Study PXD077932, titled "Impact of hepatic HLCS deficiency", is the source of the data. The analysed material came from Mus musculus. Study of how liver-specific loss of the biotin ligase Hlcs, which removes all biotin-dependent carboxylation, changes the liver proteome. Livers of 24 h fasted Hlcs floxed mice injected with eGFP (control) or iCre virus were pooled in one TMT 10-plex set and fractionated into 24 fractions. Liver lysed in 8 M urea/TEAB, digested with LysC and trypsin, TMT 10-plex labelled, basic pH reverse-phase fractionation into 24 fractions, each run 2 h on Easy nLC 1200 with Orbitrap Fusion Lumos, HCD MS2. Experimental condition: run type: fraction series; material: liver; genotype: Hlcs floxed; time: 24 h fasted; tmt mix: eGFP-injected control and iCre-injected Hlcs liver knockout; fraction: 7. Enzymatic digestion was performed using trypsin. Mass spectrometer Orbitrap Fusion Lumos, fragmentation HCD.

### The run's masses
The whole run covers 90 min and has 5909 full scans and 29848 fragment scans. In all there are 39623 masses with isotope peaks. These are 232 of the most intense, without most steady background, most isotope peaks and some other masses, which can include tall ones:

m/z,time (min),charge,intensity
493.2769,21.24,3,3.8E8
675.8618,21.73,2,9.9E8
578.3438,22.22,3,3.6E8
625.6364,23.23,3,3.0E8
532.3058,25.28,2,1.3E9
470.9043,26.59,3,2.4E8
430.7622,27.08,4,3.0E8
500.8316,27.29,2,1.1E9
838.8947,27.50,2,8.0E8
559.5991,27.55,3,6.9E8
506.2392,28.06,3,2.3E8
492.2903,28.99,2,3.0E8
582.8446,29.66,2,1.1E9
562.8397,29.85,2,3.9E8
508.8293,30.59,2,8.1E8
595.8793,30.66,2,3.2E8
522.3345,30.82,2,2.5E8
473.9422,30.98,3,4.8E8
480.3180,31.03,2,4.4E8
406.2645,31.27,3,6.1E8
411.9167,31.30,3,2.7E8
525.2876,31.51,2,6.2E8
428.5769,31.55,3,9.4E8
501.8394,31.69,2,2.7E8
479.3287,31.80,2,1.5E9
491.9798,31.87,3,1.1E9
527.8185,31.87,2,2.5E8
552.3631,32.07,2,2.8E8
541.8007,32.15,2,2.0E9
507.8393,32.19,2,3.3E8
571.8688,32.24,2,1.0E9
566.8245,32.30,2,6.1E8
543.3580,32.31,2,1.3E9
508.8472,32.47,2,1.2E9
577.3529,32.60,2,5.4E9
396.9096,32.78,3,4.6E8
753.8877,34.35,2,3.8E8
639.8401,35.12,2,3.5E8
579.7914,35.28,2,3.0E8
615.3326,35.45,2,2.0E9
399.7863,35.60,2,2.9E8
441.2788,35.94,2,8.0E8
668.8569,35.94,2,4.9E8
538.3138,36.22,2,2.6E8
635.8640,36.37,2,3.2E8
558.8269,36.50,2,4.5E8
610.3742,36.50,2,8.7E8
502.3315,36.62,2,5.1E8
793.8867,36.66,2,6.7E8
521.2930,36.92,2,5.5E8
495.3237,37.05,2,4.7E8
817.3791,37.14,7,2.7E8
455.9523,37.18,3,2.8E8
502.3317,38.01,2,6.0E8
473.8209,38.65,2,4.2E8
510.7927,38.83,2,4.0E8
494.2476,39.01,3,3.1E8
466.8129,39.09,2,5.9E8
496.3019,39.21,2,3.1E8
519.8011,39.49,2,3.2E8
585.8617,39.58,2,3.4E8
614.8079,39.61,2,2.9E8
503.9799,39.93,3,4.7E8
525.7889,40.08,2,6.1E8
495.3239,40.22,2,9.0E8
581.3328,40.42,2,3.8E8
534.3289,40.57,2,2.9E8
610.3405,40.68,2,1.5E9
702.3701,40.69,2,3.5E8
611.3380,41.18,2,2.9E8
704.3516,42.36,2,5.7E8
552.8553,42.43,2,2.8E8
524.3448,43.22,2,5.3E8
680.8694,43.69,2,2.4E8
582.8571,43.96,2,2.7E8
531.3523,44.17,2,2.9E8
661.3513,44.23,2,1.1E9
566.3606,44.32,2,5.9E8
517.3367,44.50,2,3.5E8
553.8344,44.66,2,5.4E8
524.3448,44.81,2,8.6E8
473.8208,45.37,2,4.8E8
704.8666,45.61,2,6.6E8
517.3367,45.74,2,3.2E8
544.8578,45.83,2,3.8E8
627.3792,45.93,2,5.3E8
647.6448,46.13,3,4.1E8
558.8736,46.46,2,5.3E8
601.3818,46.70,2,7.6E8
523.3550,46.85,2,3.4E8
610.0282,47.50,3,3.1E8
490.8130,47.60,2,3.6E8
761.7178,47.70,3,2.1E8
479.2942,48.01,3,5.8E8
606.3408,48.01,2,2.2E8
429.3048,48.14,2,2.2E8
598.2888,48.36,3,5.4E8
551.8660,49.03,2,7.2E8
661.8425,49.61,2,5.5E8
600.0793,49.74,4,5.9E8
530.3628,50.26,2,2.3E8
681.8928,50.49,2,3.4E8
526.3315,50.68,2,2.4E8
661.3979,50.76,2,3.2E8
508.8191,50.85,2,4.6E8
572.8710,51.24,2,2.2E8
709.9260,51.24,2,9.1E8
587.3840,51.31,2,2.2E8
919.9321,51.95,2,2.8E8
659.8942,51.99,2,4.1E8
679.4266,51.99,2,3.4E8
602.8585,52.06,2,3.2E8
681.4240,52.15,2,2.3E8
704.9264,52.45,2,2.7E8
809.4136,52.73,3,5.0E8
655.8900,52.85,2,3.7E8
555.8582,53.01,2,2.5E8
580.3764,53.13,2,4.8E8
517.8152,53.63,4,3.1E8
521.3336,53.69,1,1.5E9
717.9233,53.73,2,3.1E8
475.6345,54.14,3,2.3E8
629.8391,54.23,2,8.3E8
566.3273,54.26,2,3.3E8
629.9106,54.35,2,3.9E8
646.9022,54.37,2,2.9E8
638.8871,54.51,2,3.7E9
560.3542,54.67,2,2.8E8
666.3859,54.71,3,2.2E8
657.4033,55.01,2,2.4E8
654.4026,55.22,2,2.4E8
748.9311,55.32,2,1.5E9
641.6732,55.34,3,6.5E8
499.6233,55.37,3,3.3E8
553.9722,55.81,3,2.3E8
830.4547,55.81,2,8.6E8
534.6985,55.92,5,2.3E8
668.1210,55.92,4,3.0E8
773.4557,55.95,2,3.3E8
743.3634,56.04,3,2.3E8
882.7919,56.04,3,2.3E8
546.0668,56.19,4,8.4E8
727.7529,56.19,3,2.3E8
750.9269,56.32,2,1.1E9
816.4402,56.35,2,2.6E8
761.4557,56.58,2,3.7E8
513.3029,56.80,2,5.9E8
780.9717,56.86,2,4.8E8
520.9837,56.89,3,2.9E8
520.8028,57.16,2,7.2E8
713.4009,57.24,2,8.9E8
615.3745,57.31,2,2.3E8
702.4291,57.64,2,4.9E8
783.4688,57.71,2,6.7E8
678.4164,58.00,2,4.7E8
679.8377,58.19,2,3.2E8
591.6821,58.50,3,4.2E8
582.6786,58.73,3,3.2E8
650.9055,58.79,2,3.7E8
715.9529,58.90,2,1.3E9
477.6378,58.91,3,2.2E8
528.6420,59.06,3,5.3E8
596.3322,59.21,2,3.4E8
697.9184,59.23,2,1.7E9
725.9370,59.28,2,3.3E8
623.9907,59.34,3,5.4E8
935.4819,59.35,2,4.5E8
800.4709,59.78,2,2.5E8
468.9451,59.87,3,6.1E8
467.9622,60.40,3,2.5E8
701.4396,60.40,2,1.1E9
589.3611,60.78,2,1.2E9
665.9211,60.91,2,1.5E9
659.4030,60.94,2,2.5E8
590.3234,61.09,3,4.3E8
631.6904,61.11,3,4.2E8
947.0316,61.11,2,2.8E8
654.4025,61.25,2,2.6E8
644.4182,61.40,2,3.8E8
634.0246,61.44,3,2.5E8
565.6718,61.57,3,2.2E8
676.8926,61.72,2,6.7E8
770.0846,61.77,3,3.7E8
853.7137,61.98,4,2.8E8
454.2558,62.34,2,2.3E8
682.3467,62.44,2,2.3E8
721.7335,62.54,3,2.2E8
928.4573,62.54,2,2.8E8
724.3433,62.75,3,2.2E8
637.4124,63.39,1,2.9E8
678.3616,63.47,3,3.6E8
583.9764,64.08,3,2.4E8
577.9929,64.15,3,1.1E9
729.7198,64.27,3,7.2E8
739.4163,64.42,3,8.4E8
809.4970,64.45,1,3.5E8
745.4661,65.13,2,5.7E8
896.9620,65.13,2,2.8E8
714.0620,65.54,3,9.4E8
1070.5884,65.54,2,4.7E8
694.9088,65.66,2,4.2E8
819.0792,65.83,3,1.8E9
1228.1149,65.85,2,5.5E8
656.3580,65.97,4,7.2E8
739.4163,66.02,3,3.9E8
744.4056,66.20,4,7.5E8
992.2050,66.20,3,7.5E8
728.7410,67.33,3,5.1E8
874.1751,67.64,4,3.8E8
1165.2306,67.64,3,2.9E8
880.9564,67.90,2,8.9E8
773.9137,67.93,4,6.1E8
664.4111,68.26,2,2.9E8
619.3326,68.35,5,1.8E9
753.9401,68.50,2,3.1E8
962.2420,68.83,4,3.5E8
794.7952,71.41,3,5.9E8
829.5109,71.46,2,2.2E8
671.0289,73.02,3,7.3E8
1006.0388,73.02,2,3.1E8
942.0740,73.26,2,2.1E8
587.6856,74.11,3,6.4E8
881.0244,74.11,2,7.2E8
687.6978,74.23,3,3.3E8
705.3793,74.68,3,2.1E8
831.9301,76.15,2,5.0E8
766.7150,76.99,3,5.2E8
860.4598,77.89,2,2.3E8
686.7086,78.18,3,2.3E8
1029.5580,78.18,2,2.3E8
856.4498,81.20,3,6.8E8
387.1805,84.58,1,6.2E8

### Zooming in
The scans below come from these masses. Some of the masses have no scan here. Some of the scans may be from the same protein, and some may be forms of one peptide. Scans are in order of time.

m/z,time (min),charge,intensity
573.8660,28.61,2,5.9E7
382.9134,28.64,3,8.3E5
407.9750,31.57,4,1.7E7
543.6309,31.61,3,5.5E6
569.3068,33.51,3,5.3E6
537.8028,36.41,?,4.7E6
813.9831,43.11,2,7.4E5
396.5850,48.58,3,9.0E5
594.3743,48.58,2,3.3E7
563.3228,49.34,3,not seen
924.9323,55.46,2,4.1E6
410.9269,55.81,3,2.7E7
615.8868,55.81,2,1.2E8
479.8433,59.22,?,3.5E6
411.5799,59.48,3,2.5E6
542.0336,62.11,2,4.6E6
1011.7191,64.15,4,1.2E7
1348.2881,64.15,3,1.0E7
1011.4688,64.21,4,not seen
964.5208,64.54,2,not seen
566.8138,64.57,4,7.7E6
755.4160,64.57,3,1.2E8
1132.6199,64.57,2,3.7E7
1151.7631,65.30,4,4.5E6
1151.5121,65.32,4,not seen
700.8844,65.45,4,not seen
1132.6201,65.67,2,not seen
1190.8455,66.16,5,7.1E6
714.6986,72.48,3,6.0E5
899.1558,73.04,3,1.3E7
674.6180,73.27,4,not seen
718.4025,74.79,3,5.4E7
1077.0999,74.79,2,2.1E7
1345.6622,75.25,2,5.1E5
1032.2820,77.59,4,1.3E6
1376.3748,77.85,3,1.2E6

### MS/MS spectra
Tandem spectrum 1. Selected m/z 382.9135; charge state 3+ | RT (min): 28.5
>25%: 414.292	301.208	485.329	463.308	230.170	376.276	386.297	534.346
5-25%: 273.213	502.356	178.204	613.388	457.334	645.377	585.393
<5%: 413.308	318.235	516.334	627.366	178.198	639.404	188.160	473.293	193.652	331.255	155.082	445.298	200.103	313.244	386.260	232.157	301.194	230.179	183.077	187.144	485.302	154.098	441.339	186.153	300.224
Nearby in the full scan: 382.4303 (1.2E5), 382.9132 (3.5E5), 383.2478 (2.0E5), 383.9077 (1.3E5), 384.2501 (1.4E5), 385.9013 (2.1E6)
Candidate peptides:
* [+229.1629]-AIAQASK[+229.1629]: 0.99
Matched peaks: 376.276 is y1 | 463.308 is y2 | 232.157 is y2^2+ | 534.346 is y3 | 301.208 is b1 | 414.292 is b2 | 485.329 is b3 | 613.388 is b4 | 445.298 is y2-18 | 516.334 is y3-18 | 645.377 is y4-17 | 273.213 is a1 | 386.297 is a2 | 457.334 is a3 | 585.393 is a4 | 200.103 is int(AQ) | 230.170 is intact tag

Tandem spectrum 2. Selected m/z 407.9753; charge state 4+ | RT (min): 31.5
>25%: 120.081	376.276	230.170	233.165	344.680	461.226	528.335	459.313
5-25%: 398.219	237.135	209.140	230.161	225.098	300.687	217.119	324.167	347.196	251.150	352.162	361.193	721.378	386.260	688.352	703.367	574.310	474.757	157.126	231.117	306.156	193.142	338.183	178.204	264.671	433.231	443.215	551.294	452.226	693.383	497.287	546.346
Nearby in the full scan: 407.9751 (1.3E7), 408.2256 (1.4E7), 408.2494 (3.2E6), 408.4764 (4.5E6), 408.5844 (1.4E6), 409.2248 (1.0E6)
Candidate peptides:
* FIHVSHLNASM[+15.9949]K[+229.1629]: 0.70
* anything else: 0.30
Matched peaks: 376.276 is y1 | 398.219 is b3 | 497.287 is b4 | 721.378 is b6 | 361.193 is b6^2+ | 474.757 is b8^2+ | 459.313 is y2-64 | 546.346 is y3-64 | 703.367 is b6-18 | 233.165 is a2 | 693.383 is a6 | 306.156 is int(HVS-18) | 324.167 is int(HVS) | 338.183 is int(SHL) | 452.226 is int(SHLN) | 461.226 is int(HVSH) | 120.081 is immonium F | 230.170 is intact tag

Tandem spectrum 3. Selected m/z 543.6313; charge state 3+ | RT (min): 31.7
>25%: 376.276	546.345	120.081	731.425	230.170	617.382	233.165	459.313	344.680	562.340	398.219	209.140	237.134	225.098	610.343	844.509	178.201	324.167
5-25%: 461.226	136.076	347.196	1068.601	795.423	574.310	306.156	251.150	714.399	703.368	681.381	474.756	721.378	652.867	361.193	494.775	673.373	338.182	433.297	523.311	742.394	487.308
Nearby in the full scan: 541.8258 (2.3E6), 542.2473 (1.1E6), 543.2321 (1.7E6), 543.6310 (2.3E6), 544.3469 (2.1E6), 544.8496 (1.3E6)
Candidate peptides:
* FIHVSHLNASM[+15.9949]K[+229.1629]: 0.99
Matched peaks: 376.276 is y1 | 523.311 is y2 | 610.343 is y3 | 681.381 is y4 | 795.423 is y5 | 398.219 is b3 | 721.378 is b6 | 361.193 is b6^2+ | 474.756 is b8^2+ | 459.313 is y2-64 | 546.345 is y3-64 | 617.382 is y4-64 | 731.425 is y5-64 | 844.509 is y6-64 | 1068.601 is y8-64 | 703.368 is b6-18 | 233.165 is a2 | 306.156 is int(HVS-18) | 324.167 is int(HVS) | 338.182 is int(SHL) | 461.226 is int(HVSH) | 120.081 is immonium F | 230.170 is intact tag

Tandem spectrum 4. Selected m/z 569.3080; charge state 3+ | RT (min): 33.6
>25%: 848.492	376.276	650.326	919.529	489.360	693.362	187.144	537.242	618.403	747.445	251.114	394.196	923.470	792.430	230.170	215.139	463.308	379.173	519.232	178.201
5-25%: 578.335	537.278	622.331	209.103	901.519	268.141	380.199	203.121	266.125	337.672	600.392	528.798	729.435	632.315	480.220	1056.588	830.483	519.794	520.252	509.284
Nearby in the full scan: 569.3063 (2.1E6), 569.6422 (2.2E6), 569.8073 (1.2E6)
Candidate peptides:
* [+42.0106]-AHQTGIHATEELK[+229.1629]: 0.99
Matched peaks: 376.276 is y1 | 489.360 is y2 | 618.403 is y3 | 747.445 is y4 | 848.492 is y5 | 919.529 is y6 | 1056.588 is y7 | 528.798 is y7^2+ | 251.114 is b2 | 379.173 is b3 | 480.220 is b4 | 537.242 is b5 | 650.326 is b6 | 394.196 is b7^2+ | 600.392 is y3-18 | 729.435 is y4-18 | 830.483 is y5-18 | 901.519 is y6-18 | 519.794 is y7-18^2+ | 519.232 is b5-18 | 632.315 is b6-18 | 622.331 is a6 | 209.103 is int(HA) | 266.125 is int(HQ) | 230.170 is intact tag

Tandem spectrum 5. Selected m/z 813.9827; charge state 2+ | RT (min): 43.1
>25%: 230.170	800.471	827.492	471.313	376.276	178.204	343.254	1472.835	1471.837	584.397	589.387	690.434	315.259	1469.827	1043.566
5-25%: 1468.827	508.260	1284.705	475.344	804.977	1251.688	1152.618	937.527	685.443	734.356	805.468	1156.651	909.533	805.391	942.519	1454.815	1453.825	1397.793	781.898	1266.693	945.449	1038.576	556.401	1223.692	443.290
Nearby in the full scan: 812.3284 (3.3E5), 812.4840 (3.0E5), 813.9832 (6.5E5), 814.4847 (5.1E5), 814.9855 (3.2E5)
Candidate peptides:
* [+229.1629]-IQLTDHTNVK[+229.1629]: 0.99
Matched peaks: 376.276 is y1 | 475.344 is y2 | 589.387 is y3 | 690.434 is y4 | 827.492 is y5 | 942.519 is y6 | 1043.566 is y7 | 1156.651 is y8 | 1284.705 is y9 | 343.254 is b1 | 471.313 is b2 | 584.397 is b3 | 685.443 is b4 | 800.471 is b5 | 937.527 is b6 | 1038.576 is b7 | 1152.618 is b8 | 1251.688 is b9 | 1266.693 is y9-18 | 315.259 is a1 | 556.401 is a3 | 909.533 is a6 | 1223.692 is a9 | 804.977 is precursor-18^2+ | 805.468 is precursor-17^2+ | 230.170 is intact tag

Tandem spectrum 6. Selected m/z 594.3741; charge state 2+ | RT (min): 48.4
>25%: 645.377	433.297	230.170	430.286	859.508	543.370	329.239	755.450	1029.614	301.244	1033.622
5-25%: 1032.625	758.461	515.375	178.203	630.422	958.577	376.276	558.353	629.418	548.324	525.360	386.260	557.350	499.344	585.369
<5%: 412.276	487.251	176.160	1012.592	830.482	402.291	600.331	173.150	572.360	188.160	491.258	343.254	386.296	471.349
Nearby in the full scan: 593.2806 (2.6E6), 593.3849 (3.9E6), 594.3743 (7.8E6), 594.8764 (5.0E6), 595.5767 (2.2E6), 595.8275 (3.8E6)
Candidate peptides:
* [+229.1629]-VTLPDGK[+229.1629]: 0.99
Matched peaks: 376.276 is y1 | 433.297 is y2 | 548.324 is y3 | 645.377 is y4 | 758.461 is y5 | 859.508 is y6 | 329.239 is b1 | 430.286 is b2 | 543.370 is b3 | 755.450 is b5 | 412.276 is b2-18 | 525.360 is b3-18 | 301.244 is a1 | 402.291 is a2 | 515.375 is a3 | 585.369 is precursor-18^2+ | 230.170 is intact tag

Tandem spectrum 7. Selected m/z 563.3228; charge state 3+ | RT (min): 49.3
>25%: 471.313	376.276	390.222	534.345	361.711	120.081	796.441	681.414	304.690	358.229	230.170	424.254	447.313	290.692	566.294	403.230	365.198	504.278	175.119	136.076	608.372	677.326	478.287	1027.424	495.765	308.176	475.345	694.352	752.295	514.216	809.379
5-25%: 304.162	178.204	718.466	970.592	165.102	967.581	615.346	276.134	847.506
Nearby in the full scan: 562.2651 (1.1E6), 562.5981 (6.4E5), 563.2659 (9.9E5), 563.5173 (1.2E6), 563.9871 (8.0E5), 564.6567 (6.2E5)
Candidate peptides:
* [+229.1629]-QLHNGLDFSAK[+229.1629]: 0.99
Matched peaks: 376.276 is y1 | 447.313 is y2 | 534.345 is y3 | 681.414 is y4 | 796.441 is y5 | 358.229 is b1 | 471.313 is b2 | 608.372 is b3 | 304.690 is b3^2+ | 361.711 is b4^2+ | 390.222 is b5^2+ | 504.278 is b7^2+ | 495.765 is b7-17^2+ | 120.081 is immonium F | 230.170 is intact tag

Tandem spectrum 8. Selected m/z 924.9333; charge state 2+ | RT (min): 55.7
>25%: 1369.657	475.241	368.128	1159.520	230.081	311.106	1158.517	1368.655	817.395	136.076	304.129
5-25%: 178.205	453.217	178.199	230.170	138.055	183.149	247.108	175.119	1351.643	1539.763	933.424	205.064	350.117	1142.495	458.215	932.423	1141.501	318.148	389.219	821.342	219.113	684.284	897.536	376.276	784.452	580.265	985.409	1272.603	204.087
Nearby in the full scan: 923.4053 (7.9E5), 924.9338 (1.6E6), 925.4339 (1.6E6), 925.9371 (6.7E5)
Candidate peptides:
* YM[+15.9949]GLPIPEDNLDHYR: 0.99
Matched peaks: 175.119 is y1 | 475.241 is y3 | 817.395 is y6 | 932.423 is y7 | 1158.517 is y9 | 1368.655 is y11 | 311.106 is b2 | 368.128 is b3 | 458.215 is y3-17 | 1141.501 is y9-17 | 247.108 is b2-64 | 304.129 is b3-64 | 350.117 is b3-18 | 205.064 is int(M[+15.9949]G) | 318.148 is int(M[+15.9949]GL) | 684.284 is int(PEDNLD) | 136.076 is immonium Y | 933.424 is y7 isotope | 1142.495 is y9-17 isotope | 1159.520 is y9 isotope

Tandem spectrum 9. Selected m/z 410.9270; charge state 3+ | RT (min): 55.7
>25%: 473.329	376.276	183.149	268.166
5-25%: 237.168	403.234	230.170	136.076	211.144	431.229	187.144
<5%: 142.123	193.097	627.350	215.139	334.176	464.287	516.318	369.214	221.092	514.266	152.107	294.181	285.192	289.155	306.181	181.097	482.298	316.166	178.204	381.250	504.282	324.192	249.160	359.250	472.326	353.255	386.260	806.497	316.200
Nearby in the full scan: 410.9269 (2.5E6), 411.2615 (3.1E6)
Candidate peptides:
* LTPIGYIPK[+229.1629]: 0.99
Matched peaks: 376.276 is y1 | 473.329 is y2 | 237.168 is y2^2+ | 806.497 is y5 | 215.139 is b2 | 482.298 is b5 | 359.250 is y1-17 | 294.181 is b3-18 | 464.287 is b5-18 | 627.350 is b6-18 | 187.144 is a2 | 183.149 is int(PI-28) | 193.097 is int(GY-28) | 211.144 is int(PI) | 221.092 is int(GY) | 268.166 is int(PIG) | 334.176 is int(IGY) | 369.214 is int(TPIG) | 431.229 is int(PIGY) | 136.076 is immonium Y | 230.170 is intact tag

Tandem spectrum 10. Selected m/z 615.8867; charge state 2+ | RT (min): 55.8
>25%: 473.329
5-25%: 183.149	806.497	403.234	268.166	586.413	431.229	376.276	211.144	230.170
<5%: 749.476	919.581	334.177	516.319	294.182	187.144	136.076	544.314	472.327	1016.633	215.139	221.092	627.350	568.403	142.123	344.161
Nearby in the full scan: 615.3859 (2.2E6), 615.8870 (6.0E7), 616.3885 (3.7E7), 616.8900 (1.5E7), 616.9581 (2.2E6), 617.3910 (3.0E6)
The same neutral mass as scan 9, in a different charge state and at about the same time. Recurring here: that scan's b2, y1, y2 and y5.
Candidate peptides:
* LTPIGYIPK[+229.1629]: 0.99
Matched peaks: 376.276 is y1 | 473.329 is y2 | 586.413 is y3 | 749.476 is y4 | 806.497 is y5 | 919.581 is y6 | 1016.633 is y7 | 215.139 is b2 | 568.403 is y3-18 | 294.182 is b3-18 | 627.350 is b6-18 | 187.144 is a2 | 183.149 is int(PI-28) | 211.144 is int(PI) | 221.092 is int(GY) | 268.166 is int(PIG) | 334.177 is int(IGY) | 431.229 is int(PIGY) | 544.314 is int(PIGYI) | 136.076 is immonium Y | 230.170 is intact tag

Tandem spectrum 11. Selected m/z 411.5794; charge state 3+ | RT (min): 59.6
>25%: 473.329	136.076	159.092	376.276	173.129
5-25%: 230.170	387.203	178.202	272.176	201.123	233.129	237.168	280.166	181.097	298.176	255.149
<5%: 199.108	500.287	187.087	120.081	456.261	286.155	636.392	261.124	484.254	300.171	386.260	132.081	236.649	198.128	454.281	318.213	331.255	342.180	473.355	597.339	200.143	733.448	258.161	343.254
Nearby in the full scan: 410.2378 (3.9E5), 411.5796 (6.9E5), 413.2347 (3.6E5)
Candidate peptides:
* TVWIPYPK[+229.1629]: 0.99
Matched peaks: 376.276 is y1 | 473.329 is y2 | 237.168 is y2^2+ | 636.392 is y3 | 733.448 is y4 | 201.123 is b2 | 387.203 is b3 | 500.287 is b4 | 597.339 is b5 | 173.129 is a2 | 233.129 is int(PY-28) | 258.161 is int(VW-28) | 261.124 is int(PY) | 272.176 is int(WI-28) | 286.155 is int(VW) | 300.171 is int(WI) | 136.076 is immonium Y | 159.092 is immonium W | 230.170 is intact tag

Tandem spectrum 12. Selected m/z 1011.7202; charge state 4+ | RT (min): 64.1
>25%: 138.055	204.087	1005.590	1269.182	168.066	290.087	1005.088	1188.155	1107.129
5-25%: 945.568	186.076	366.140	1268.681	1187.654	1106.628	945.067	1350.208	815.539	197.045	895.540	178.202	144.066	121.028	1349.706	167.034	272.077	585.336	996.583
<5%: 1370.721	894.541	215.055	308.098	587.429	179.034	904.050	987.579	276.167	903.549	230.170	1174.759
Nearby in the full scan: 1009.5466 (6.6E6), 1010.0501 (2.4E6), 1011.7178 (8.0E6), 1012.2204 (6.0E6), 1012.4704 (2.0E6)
Candidate peptides:
* [+229.1629]-K[+229.1629]LDFIVLN[+2236.7623]ETR isolated at M+1: 0.90
Matched peaks: 276.167 is y2 | 587.429 is b1 | 815.539 is b3 | 1174.759 is b6 | 945.568 is b4-17 | 138.055 is HexNAc fragment | 144.066 is HexNAc fragment | 168.066 is HexNAc-2H2O | 186.076 is HexNAc-H2O | 204.087 is HexNAc | 290.087 is NeuGc-H2O | 308.098 is NeuGc | 366.140 is HexHexNAc | 903.549 is Y0^2+ | 1005.088 is Y1^2+ | 1106.628 is Y2^2+ | 1187.654 is Y3^2+ | 1268.681 is Y4^2+ | 1349.706 is Y5^2+ | 230.170 is intact tag | 904.050 is Y0^2+ isotope | 1005.590 is Y1^2+ isotope | 1107.129 is Y2^2+ isotope | 1188.155 is Y3^2+ isotope | 1269.182 is Y4^2+ isotope | 1350.208 is Y5^2+ isotope

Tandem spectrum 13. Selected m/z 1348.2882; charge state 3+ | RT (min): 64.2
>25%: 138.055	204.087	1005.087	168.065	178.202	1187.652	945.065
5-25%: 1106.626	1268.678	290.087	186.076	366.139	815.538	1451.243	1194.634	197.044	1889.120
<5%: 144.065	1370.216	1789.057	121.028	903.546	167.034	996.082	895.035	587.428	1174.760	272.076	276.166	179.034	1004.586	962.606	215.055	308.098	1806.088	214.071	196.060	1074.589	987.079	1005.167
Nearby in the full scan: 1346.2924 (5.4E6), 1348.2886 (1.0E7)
Candidate peptides:
* [+229.1629]-K[+229.1629]LDFIVLN[+2236.7623]ETR: 0.90
Matched peaks: 276.166 is y2 | 587.428 is b1 | 815.538 is b3 | 962.606 is b4 | 1174.760 is b6 | 138.055 is HexNAc fragment | 144.065 is HexNAc fragment | 168.065 is HexNAc-2H2O | 186.076 is HexNAc-H2O | 204.087 is HexNAc | 290.087 is NeuGc-H2O | 308.098 is NeuGc | 366.139 is HexHexNAc | 903.546 is Y0^2+ | 1005.087 is Y1^2+ | 1106.626 is Y2^2+ | 1187.652 is Y3^2+ | 1268.678 is Y4^2+ | 1806.088 is Y0

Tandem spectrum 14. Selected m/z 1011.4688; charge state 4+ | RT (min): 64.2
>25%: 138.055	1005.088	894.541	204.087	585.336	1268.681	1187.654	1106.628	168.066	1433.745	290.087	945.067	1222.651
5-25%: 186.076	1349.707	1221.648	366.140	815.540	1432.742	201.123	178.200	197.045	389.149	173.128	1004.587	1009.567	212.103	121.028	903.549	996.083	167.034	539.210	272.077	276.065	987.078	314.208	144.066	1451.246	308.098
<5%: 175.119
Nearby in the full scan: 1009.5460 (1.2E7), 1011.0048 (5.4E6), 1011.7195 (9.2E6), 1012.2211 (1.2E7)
Candidate peptides:
* [+229.1629]-K[+229.1629]LDFIVLN[+2236.7623]ETR: 0.90
Matched peaks: 175.119 is y1 | 815.540 is b3 | 138.055 is HexNAc fragment | 144.066 is HexNAc fragment | 168.066 is HexNAc-2H2O | 186.076 is HexNAc-H2O | 204.087 is HexNAc | 290.087 is NeuGc-H2O | 308.098 is NeuGc | 366.140 is HexHexNAc | 903.549 is Y0^2+ | 1005.088 is Y1^2+ | 1106.628 is Y2^2+ | 1187.654 is Y3^2+ | 1268.681 is Y4^2+ | 1349.707 is Y5^2+

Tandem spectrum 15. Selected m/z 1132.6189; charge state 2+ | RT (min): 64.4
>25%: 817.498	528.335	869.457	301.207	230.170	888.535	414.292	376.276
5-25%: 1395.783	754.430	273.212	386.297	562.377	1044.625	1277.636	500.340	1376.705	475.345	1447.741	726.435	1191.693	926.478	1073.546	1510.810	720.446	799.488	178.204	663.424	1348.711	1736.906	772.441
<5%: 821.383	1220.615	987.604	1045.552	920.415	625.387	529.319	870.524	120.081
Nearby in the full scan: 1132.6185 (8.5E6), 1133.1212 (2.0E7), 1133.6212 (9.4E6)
Candidate peptides:
* [+229.1629]-AINPEN[+0.9840]GFFGVAPGTSVK[+229.1629]: 0.99
Matched peaks: 376.276 is y1 | 475.345 is y2 | 562.377 is y3 | 663.424 is y4 | 720.446 is y5 | 817.498 is y6 | 888.535 is y7 | 987.604 is y8 | 1044.625 is y9 | 1191.693 is y10 | 1395.783 is y12 | 1510.810 is y13 | 1736.906 is y15 | 301.207 is b1 | 414.292 is b2 | 528.335 is b3 | 625.387 is b4 | 754.430 is b5 | 869.457 is b6 | 926.478 is b7 | 1073.546 is b8 | 1220.615 is b9 | 1277.636 is b10 | 1376.705 is b11 | 1447.741 is b12 | 799.488 is y6-18 | 870.524 is y7-18 | 273.212 is a1 | 386.297 is a2 | 500.340 is a3 | 726.435 is a5 | 1045.552 is a8 | 1348.711 is a11 | 120.081 is immonium F | 230.170 is intact tag

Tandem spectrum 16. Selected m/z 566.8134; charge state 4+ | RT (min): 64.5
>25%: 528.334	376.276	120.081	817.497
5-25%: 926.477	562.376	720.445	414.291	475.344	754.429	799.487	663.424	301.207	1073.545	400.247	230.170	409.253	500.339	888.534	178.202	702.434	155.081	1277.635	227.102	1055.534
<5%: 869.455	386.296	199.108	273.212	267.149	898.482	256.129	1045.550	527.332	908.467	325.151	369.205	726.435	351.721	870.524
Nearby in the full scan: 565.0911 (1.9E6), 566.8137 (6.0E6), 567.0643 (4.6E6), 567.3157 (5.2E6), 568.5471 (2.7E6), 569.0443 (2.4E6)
The same neutral mass as scan 15, in a different charge state and at about the same time. Shared peaks include that scan's b10, y1, y2, y3, y4, y5, y6 and y7.
Candidate peptides:
* [+229.1629]-AINPEN[+0.9840]GFFGVAPGTSVK[+229.1629]: 0.99
Matched peaks: 376.276 is y1 | 475.344 is y2 | 562.376 is y3 | 663.424 is y4 | 720.445 is y5 | 817.497 is y6 | 409.253 is y6^2+ | 888.534 is y7 | 301.207 is b1 | 414.291 is b2 | 528.334 is b3 | 754.429 is b5 | 869.455 is b6 | 926.477 is b7 | 1073.545 is b8 | 1277.635 is b10 | 702.434 is y5-18 | 351.721 is y5-18^2+ | 799.487 is y6-18 | 400.247 is y6-18^2+ | 870.524 is y7-18 | 908.467 is b7-18 | 1055.534 is b8-18 | 273.212 is a1 | 386.296 is a2 | 500.339 is a3 | 726.435 is a5 | 898.482 is a7 | 1045.550 is a8 | 155.081 is int(PG) | 199.108 is int(PE-28) | 227.102 is int(PE) | 256.129 is int(PGT) | 120.081 is immonium F | 230.170 is intact tag

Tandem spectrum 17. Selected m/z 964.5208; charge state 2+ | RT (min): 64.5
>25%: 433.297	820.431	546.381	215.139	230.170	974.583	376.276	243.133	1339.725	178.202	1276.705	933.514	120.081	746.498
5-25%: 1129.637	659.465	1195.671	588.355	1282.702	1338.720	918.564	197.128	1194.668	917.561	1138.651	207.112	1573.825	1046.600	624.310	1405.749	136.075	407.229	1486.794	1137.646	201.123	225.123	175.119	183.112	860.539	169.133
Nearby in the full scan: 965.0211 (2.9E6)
Candidate peptides:
* EIISFGSGYGGNSLLGK[+229.1629]: 0.99
Matched peaks: 376.276 is y1 | 433.297 is y2 | 546.381 is y3 | 659.465 is y4 | 746.498 is y5 | 860.539 is y6 | 917.561 is y7 | 974.583 is y8 | 1137.646 is y9 | 1194.668 is y10 | 1338.720 is y12 | 243.133 is b2 | 225.123 is b2-18 | 215.139 is a2 | 183.112 is int(IS-18) | 201.123 is int(IS) | 120.081 is immonium F | 136.075 is immonium Y | 230.170 is intact tag | 918.564 is y7 isotope | 1138.651 is y9 isotope | 1195.671 is y10 isotope

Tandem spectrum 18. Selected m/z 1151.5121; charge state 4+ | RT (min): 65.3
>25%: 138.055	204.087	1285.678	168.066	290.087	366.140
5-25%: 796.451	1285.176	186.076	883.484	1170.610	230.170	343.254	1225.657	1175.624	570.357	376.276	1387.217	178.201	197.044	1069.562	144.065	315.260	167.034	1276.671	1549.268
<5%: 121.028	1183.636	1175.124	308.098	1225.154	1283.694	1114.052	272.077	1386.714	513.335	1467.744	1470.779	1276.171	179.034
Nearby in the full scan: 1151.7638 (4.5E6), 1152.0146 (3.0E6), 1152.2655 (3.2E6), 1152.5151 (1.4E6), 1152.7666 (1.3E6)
Candidate peptides:
* [+229.1629]-IPN[+2236.7623]NTQWITWSPEGHK[+229.1629]: 0.90
Matched peaks: 376.276 is y1 | 513.335 is y2 | 570.357 is y3 | 796.451 is y5 | 883.484 is y6 | 1069.562 is y7 | 1170.610 is y8 | 1283.694 is y9 | 343.254 is b1 | 315.260 is a1 | 138.055 is HexNAc fragment | 144.065 is HexNAc fragment | 168.066 is HexNAc-2H2O | 186.076 is HexNAc-H2O | 204.087 is HexNAc | 290.087 is NeuGc-H2O | 308.098 is NeuGc | 366.140 is HexHexNAc | 1183.636 is Y0^2+ | 1285.176 is Y1^2+ | 1386.714 is Y2^2+ | 1467.744 is Y3^2+ | 230.170 is intact tag | 1285.678 is Y1^2+ isotope | 1387.217 is Y2^2+ isotope

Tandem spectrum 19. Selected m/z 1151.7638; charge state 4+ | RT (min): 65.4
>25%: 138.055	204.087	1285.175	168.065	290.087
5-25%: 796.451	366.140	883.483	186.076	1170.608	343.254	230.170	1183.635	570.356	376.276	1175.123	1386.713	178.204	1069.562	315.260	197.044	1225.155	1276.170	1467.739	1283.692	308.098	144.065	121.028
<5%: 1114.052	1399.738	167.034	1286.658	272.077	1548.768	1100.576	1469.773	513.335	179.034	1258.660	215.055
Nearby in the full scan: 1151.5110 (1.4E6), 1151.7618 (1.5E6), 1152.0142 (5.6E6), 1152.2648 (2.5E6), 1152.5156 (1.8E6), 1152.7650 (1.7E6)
Candidate peptides:
* [+229.1629]-IPN[+2236.7623]NTQWITWSPEGHK[+229.1629] isolated at M+1: 0.90
Matched peaks: 376.276 is y1 | 513.335 is y2 | 570.356 is y3 | 796.451 is y5 | 883.483 is y6 | 1069.562 is y7 | 1170.608 is y8 | 1283.692 is y9 | 1469.773 is y10 | 343.254 is b1 | 315.260 is a1 | 138.055 is HexNAc fragment | 144.065 is HexNAc fragment | 168.065 is HexNAc-2H2O | 186.076 is HexNAc-H2O | 204.087 is HexNAc | 290.087 is NeuGc-H2O | 308.098 is NeuGc | 366.140 is HexHexNAc | 1183.635 is Y0^2+ | 1285.175 is Y1^2+ | 1386.713 is Y2^2+ | 1467.739 is Y3^2+ | 1548.768 is Y4^2+ | 230.170 is intact tag

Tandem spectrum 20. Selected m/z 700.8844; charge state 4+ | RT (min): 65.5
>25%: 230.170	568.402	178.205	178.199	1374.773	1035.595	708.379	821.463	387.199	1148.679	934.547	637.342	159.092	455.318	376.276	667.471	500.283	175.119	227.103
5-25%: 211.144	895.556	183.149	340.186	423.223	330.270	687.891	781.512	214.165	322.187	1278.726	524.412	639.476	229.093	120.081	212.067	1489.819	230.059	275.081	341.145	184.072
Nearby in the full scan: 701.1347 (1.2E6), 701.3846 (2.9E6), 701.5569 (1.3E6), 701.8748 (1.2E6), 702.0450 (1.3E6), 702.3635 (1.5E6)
Candidate peptides:
* K[+229.1629]PLVNNWAC[+57.0215]NPELTLIAHLPDR: 0.99
Matched peaks: 175.119 is y1 | 387.199 is y3 | 500.283 is y4 | 637.342 is y5 | 708.379 is y6 | 821.463 is y7 | 934.547 is y8 | 1035.595 is y9 | 1148.679 is y10 | 1374.773 is y12 | 687.891 is y12^2+ | 455.318 is b2 | 568.402 is b3 | 667.471 is b4 | 781.512 is b5 | 895.556 is b6 | 330.270 is a1 | 639.476 is a4 | 183.149 is int(PL-28) | 211.144 is int(PL) | 227.103 is int(PE) | 229.093 is int(NN) | 275.081 is int(C[+57.0215]N) | 322.187 is int(IAH) | 340.186 is int(PEL) | 341.145 is int(NPE) | 159.092 is immonium W | 230.170 is intact tag

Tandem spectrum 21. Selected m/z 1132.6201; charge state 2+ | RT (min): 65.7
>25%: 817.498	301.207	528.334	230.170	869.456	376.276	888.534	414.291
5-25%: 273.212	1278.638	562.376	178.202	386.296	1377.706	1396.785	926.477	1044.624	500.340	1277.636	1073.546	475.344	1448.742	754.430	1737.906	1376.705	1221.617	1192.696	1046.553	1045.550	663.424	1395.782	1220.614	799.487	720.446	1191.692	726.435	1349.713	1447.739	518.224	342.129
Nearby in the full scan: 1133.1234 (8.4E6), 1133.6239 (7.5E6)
Same neutral mass as scan 16, in a different charge state. Shared peaks include that scan's b10, y1, y2, y3, y4, y5, y6 and y7.
Candidate peptides:
* [+229.1629]-AINPEN[+0.9840]GFFGVAPGTSVK[+229.1629]: 0.99
Matched peaks: 376.276 is y1 | 475.344 is y2 | 562.376 is y3 | 663.424 is y4 | 720.446 is y5 | 817.498 is y6 | 888.534 is y7 | 1044.624 is y9 | 1191.692 is y10 | 1395.782 is y12 | 301.207 is b1 | 414.291 is b2 | 528.334 is b3 | 754.430 is b5 | 869.456 is b6 | 926.477 is b7 | 1073.546 is b8 | 1220.614 is b9 | 1277.636 is b10 | 1376.705 is b11 | 1447.739 is b12 | 799.487 is y6-18 | 273.212 is a1 | 386.296 is a2 | 500.340 is a3 | 726.435 is a5 | 1045.550 is a8 | 342.129 is int(PEN[+0.9840]) | 230.170 is intact tag | 1046.553 is a8 isotope | 1192.696 is y10 isotope | 1221.617 is b9 isotope | 1278.638 is b10 isotope

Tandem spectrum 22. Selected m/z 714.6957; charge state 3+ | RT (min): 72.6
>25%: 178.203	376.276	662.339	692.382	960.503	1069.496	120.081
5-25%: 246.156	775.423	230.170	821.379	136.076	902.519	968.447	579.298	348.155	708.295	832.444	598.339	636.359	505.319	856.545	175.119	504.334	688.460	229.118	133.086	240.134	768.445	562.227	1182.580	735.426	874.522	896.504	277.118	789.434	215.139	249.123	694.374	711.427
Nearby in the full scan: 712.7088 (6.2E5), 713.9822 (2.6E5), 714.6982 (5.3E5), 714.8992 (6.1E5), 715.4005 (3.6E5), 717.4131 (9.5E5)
Candidate peptides:
* [+229.1629]-LM[+15.9949]GDLGQLTFLEW[+31.9898]DAR: 0.85
* anything else: 0.15
Matched peaks: 175.119 is y1 | 246.156 is y2 | 708.295 is y5 | 821.379 is y6 | 968.447 is y7 | 1069.496 is y8 | 1182.580 is y9 | 662.339 is b4 | 775.423 is b5 | 832.444 is b6 | 960.503 is b7 | 562.227 is y4-17 | 598.339 is b4-64 | 711.427 is b5-64 | 768.445 is b6-64 | 896.504 is b7-64 | 120.081 is immonium F | 230.170 is intact tag

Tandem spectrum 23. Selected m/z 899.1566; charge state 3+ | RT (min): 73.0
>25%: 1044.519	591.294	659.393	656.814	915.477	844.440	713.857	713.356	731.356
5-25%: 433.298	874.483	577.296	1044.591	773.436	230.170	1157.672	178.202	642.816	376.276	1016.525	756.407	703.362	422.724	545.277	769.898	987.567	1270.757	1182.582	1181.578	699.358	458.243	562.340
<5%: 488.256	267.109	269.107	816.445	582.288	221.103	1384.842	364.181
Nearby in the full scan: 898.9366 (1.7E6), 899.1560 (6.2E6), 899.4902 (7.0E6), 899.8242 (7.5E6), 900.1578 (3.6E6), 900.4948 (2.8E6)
Candidate peptides:
* [+229.1629]-EEGWLAEHMLILGITNPEGK[+229.1629]: 0.99
Matched peaks: 376.276 is y1 | 433.298 is y2 | 562.340 is y3 | 659.393 is y4 | 773.436 is y5 | 874.483 is y6 | 987.567 is y7 | 1044.591 is y8 | 1157.672 is y9 | 1270.757 is y10 | 488.256 is b2 | 545.277 is b3 | 731.356 is b4 | 844.440 is b5 | 915.477 is b6 | 1044.519 is b7 | 1181.578 is b8 | 591.294 is b8^2+ | 656.814 is b9^2+ | 713.356 is b10^2+ | 769.898 is b11^2+ | 756.407 is y5-17 | 582.288 is b8-18^2+ | 703.362 is a4 | 816.445 is a5 | 1016.525 is a7 | 267.109 is int(EH) | 269.107 is int(HM) | 230.170 is intact tag | 713.857 is b10^2+ isotope | 1182.582 is b8 isotope

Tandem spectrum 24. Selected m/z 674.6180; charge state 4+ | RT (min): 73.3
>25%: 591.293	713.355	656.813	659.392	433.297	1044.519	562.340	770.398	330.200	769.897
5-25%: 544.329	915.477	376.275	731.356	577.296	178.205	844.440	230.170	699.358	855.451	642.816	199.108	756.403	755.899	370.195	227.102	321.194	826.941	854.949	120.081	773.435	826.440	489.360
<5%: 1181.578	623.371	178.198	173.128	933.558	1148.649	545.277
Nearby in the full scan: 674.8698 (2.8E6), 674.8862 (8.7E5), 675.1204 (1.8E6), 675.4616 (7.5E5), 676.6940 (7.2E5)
Same neutral mass as scan 23, in a different charge state and at about the same time. Recurring here: that scan's b9^2+, b10^2+, b11^2+, y1, y2, y3, y4 and y5.
Candidate peptides:
* [+229.1629]-EEGWLAEHMLILGITNPEGK[+229.1629]: 0.99
Matched peaks: 376.275 is y1 | 433.297 is y2 | 562.340 is y3 | 659.392 is y4 | 330.200 is y4^2+ | 773.435 is y5 | 545.277 is b3 | 731.356 is b4 | 844.440 is b5 | 915.477 is b6 | 1044.519 is b7 | 1181.578 is b8 | 591.293 is b8^2+ | 656.813 is b9^2+ | 713.355 is b10^2+ | 769.897 is b11^2+ | 826.440 is b12^2+ | 854.949 is b13^2+ | 544.329 is y3-18 | 321.194 is y4-18^2+ | 756.403 is y5-17 | 199.108 is int(PE-28) | 227.102 is int(PE) | 230.170 is intact tag | 770.398 is b11^2+ isotope | 826.941 is b12^2+ isotope | 855.451 is b13^2+ isotope

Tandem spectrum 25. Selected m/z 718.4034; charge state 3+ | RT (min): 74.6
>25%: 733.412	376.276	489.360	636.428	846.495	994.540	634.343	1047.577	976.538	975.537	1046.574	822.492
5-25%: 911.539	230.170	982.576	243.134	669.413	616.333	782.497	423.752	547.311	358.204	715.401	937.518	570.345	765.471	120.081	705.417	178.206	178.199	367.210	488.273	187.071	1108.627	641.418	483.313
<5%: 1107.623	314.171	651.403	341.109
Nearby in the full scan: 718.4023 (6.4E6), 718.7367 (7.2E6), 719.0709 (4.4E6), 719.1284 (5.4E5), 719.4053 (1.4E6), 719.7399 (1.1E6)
Candidate peptides:
* [+229.1629]-M[+15.9949]GISVLEALGDGEFIK[+229.1629]: 0.99
Matched peaks: 376.276 is y1 | 489.360 is y2 | 636.428 is y3 | 765.471 is y4 | 822.492 is y5 | 937.518 is y6 | 994.540 is y7 | 1107.623 is y8 | 547.311 is b3 | 634.343 is b4 | 733.412 is b5 | 846.495 is b6 | 975.537 is b7 | 1046.574 is b8 | 976.538 is y7-18 | 483.313 is b3-64 | 570.345 is b4-64 | 616.333 is b4-18 | 669.413 is b5-64 | 715.401 is b5-18 | 782.497 is b6-64 | 911.539 is b7-64 | 982.576 is b8-64 | 705.417 is a5 | 187.071 is int(GE) | 243.134 is int(LE) | 314.171 is int(LEA) | 120.081 is immonium F | 230.170 is intact tag | 1047.577 is b8 isotope | 1108.627 is y8 isotope

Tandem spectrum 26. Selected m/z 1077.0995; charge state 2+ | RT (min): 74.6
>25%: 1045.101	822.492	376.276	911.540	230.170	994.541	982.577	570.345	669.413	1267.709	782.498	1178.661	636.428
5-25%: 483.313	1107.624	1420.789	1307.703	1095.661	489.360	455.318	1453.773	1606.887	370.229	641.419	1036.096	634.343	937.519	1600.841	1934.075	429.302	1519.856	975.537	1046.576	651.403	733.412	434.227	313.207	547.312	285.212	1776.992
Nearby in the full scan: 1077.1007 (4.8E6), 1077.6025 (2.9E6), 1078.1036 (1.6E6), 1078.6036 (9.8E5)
The same neutral mass as scan 25, at another charge and at about the same time. Recurring here: that scan's b8, y1, y2, y3, y5, y6, y7 and y8.
Candidate peptides:
* [+229.1629]-M[+15.9949]GISVLEALGDGEFIK[+229.1629]: 0.99
Matched peaks: 376.276 is y1 | 489.360 is y2 | 636.428 is y3 | 822.492 is y5 | 937.519 is y6 | 994.541 is y7 | 1107.624 is y8 | 1178.661 is y9 | 1307.703 is y10 | 1420.789 is y11 | 1519.856 is y12 | 1606.887 is y13 | 1776.992 is y15 | 434.227 is b2 | 547.312 is b3 | 634.343 is b4 | 733.412 is b5 | 975.537 is b7 | 1046.576 is b8 | 370.229 is b2-64 | 483.313 is b3-64 | 570.345 is b4-64 | 669.413 is b5-64 | 782.498 is b6-64 | 911.540 is b7-64 | 982.577 is b8-64 | 1095.661 is b9-64 | 1267.709 is b11-64 | 1453.773 is b13-64 | 1600.841 is b14-64 | 1045.101 is precursor-64^2+ | 230.170 is intact tag

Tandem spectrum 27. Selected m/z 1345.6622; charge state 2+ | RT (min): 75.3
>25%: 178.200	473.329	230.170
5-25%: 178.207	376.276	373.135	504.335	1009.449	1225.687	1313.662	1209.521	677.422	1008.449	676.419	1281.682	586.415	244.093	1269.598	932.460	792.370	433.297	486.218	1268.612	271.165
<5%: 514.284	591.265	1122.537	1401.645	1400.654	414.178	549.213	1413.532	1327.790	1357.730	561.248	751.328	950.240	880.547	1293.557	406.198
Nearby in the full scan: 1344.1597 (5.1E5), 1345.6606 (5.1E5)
Candidate peptides:
* DQELYFFHELSPGSC[+57.0215]FFLPK[+229.1629]: 0.90
Matched peaks: 376.276 is y1 | 473.329 is y2 | 586.415 is y3 | 880.547 is y5 | 1281.682 is y9 | 244.093 is b2 | 373.135 is b3 | 486.218 is b4 | 1209.521 is b9 | 406.198 is int(ELY) | 414.178 is int(FHE) | 549.213 is int(PGSC[+57.0215]F) | 561.248 is int(FFHE) | 230.170 is intact tag

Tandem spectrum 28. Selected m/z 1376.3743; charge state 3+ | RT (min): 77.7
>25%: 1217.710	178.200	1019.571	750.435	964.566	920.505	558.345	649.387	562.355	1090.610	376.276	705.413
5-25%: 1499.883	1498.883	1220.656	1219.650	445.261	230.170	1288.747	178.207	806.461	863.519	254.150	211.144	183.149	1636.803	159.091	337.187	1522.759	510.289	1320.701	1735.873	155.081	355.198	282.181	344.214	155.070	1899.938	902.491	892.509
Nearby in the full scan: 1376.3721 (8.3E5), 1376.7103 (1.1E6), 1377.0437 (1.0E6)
Candidate peptides:
* [+229.1629]-NTIFTNVAETSDGGVYWEGIDEPLAPGVTITSWK[+229.1629] isolated at M+1: 0.99
Matched peaks: 376.276 is y1 | 562.355 is y2 | 649.387 is y3 | 750.435 is y4 | 863.519 is y5 | 964.566 is y6 | 1217.710 is y9 | 1288.747 is y10 | 1498.883 is y12 | 344.214 is b1 | 445.261 is b2 | 558.345 is b3 | 705.413 is b4 | 806.461 is b5 | 920.505 is b6 | 1019.571 is b7 | 1090.610 is b8 | 1219.650 is b9 | 1320.701 is b10 | 1522.759 is b12 | 1636.803 is b14 | 1735.873 is b15 | 902.491 is b6-18 | 892.509 is a6 | 155.081 is int(PG) | 183.149 is int(PL-28) | 211.144 is int(PL) | 254.150 is int(PGV) | 282.181 is int(PLA) | 355.198 is int(PGVT) | 159.091 is immonium W | 230.170 is intact tag | 1220.656 is b9 isotope | 1499.883 is y12 isotope

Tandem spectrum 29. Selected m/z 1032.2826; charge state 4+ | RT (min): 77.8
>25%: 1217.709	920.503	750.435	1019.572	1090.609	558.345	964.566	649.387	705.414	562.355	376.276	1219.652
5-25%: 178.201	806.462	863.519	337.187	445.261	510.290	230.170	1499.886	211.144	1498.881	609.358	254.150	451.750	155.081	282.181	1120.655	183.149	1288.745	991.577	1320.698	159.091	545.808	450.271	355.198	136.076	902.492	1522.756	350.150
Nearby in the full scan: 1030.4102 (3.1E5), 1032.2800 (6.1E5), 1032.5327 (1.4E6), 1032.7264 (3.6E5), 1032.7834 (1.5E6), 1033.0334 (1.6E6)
Candidate peptides:
* [+229.1629]-NTIFTNVAETSDGGVYWEGIDEPLAPGVTITSWK[+229.1629]: 0.99
Matched peaks: 376.276 is y1 | 562.355 is y2 | 649.387 is y3 | 750.435 is y4 | 863.519 is y5 | 964.566 is y6 | 1120.655 is y8 | 1217.709 is y9 | 609.358 is y9^2+ | 1288.745 is y10 | 1498.881 is y12 | 445.261 is b2 | 558.345 is b3 | 705.414 is b4 | 806.462 is b5 | 920.503 is b6 | 1019.572 is b7 | 1090.609 is b8 | 1219.652 is b9 | 1320.698 is b10 | 1522.756 is b12 | 902.492 is b6-18 | 991.577 is a7 | 155.081 is int(PG) | 183.149 is int(PL-28) | 211.144 is int(PL) | 254.150 is int(PGV) | 282.181 is int(PLA) | 350.150 is int(YW) | 355.198 is int(PGVT) | 136.076 is immonium Y | 159.091 is immonium W | 230.170 is intact tag | 1499.886 is y12 isotope

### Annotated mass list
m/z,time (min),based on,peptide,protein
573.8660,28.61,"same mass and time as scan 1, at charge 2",[+229.1629]-AIAQASK[+229.1629],Ndufa9
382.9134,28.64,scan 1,[+229.1629]-AIAQASK[+229.1629],Ndufa9
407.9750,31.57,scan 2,FIHVSHLNASM[+15.9949]K[+229.1629] (uncertain),"Ndufa9, if the peptide is right"
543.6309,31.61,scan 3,FIHVSHLNASM[+15.9949]K[+229.1629],Ndufa9
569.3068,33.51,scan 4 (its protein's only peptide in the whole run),[+42.0106]-AHQTGIHATEELK[+229.1629],Twf2 (rests on one peptide)
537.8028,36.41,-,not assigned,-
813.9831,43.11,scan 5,[+229.1629]-IQLTDHTNVK[+229.1629],Dpp4
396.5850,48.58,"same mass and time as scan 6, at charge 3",[+229.1629]-VTLPDGK[+229.1629],Tars1
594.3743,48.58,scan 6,[+229.1629]-VTLPDGK[+229.1629],Tars1
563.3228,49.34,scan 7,[+229.1629]-QLHNGLDFSAK[+229.1629],Pck1
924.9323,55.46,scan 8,YM[+15.9949]GLPIPEDNLDHYR,Dpp4
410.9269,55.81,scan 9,LTPIGYIPK[+229.1629],Pck1
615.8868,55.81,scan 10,LTPIGYIPK[+229.1629],Pck1
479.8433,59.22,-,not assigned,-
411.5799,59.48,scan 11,TVWIPYPK[+229.1629],Dpp4
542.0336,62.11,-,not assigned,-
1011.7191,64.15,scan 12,[+229.1629]-K[+229.1629]LDFIVLN[+2236.7623]ETR isolated at M+1,Dpp4
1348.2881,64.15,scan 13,[+229.1629]-K[+229.1629]LDFIVLN[+2236.7623]ETR,Dpp4
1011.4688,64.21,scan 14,[+229.1629]-K[+229.1629]LDFIVLN[+2236.7623]ETR,Dpp4
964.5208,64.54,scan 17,EIISFGSGYGGNSLLGK[+229.1629],Pck1
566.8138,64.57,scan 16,[+229.1629]-AINPEN[+0.9840]GFFGVAPGTSVK[+229.1629],Pck1
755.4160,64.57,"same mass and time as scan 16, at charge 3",[+229.1629]-AINPEN[+0.9840]GFFGVAPGTSVK[+229.1629],Pck1
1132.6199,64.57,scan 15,[+229.1629]-AINPEN[+0.9840]GFFGVAPGTSVK[+229.1629],Pck1
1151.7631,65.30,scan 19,[+229.1629]-IPN[+2236.7623]NTQWITWSPEGHK[+229.1629] isolated at M+1,Dpp4
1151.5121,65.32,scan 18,[+229.1629]-IPN[+2236.7623]NTQWITWSPEGHK[+229.1629],Dpp4
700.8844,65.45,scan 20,K[+229.1629]PLVNNWAC[+57.0215]NPELTLIAHLPDR,Pck1
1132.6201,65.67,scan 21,[+229.1629]-AINPEN[+0.9840]GFFGVAPGTSVK[+229.1629],Pck1
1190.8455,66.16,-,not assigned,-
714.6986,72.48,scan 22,[+229.1629]-LM[+15.9949]GDLGQLTFLEW[+31.9898]DAR,Ndufa9
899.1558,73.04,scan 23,[+229.1629]-EEGWLAEHMLILGITNPEGK[+229.1629],Pck1
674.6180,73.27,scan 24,[+229.1629]-EEGWLAEHMLILGITNPEGK[+229.1629],Pck1
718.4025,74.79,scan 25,[+229.1629]-M[+15.9949]GISVLEALGDGEFIK[+229.1629],Pck1
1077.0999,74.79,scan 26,[+229.1629]-M[+15.9949]GISVLEALGDGEFIK[+229.1629],Pck1
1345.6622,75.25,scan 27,DQELYFFHELSPGSC[+57.0215]FFLPK[+229.1629],Tars1
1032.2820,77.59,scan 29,[+229.1629]-NTIFTNVAETSDGGVYWEGIDEPLAPGVTITSWK[+229.1629],Pck1
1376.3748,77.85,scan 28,[+229.1629]-NTIFTNVAETSDGGVYWEGIDEPLAPGVTITSWK[+229.1629] isolated at M+1,Pck1

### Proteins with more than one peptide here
- Scans 1, 3 and 22: 3 peptides of NADH dehydrogenase [ubiquinone] 1 alpha subcomplex subunit 9, mitochondrial (Ndufa9, Q9DC69). These scans cover residues 96-111, 151-157 and 164-175 of its 377 residues. Scan 2 may belong here too.
- Scans 5, 8, 11, 12, 13, 14, 18 and 19: 5 peptides of Dipeptidyl peptidase 4 (Dpp4, P28843). These scans cover residues 142-157, 245-252, 428-437, 507-517 and 664-678 of its 760 residues.
- Scans 6 and 27: 2 peptides of Threonine--tRNA ligase 1, cytoplasmic (Tars1, Q9D0R2). These scans cover residues 84-90 and 328-347 of its 722 residues.
- Scans 7, 9, 10, 15, 16, 17, 20, 21, 23, 24, 25, 26, 28 and 29: 8 peptides of Phosphoenolpyruvate carboxykinase, cytosolic [GTP] (Pck1, Q9Z2V4). These scans cover residues 4-14, 176-191, 204-225, 227-243, 257-276, 325-342, 354-387 and 552-560 of its 622 residues.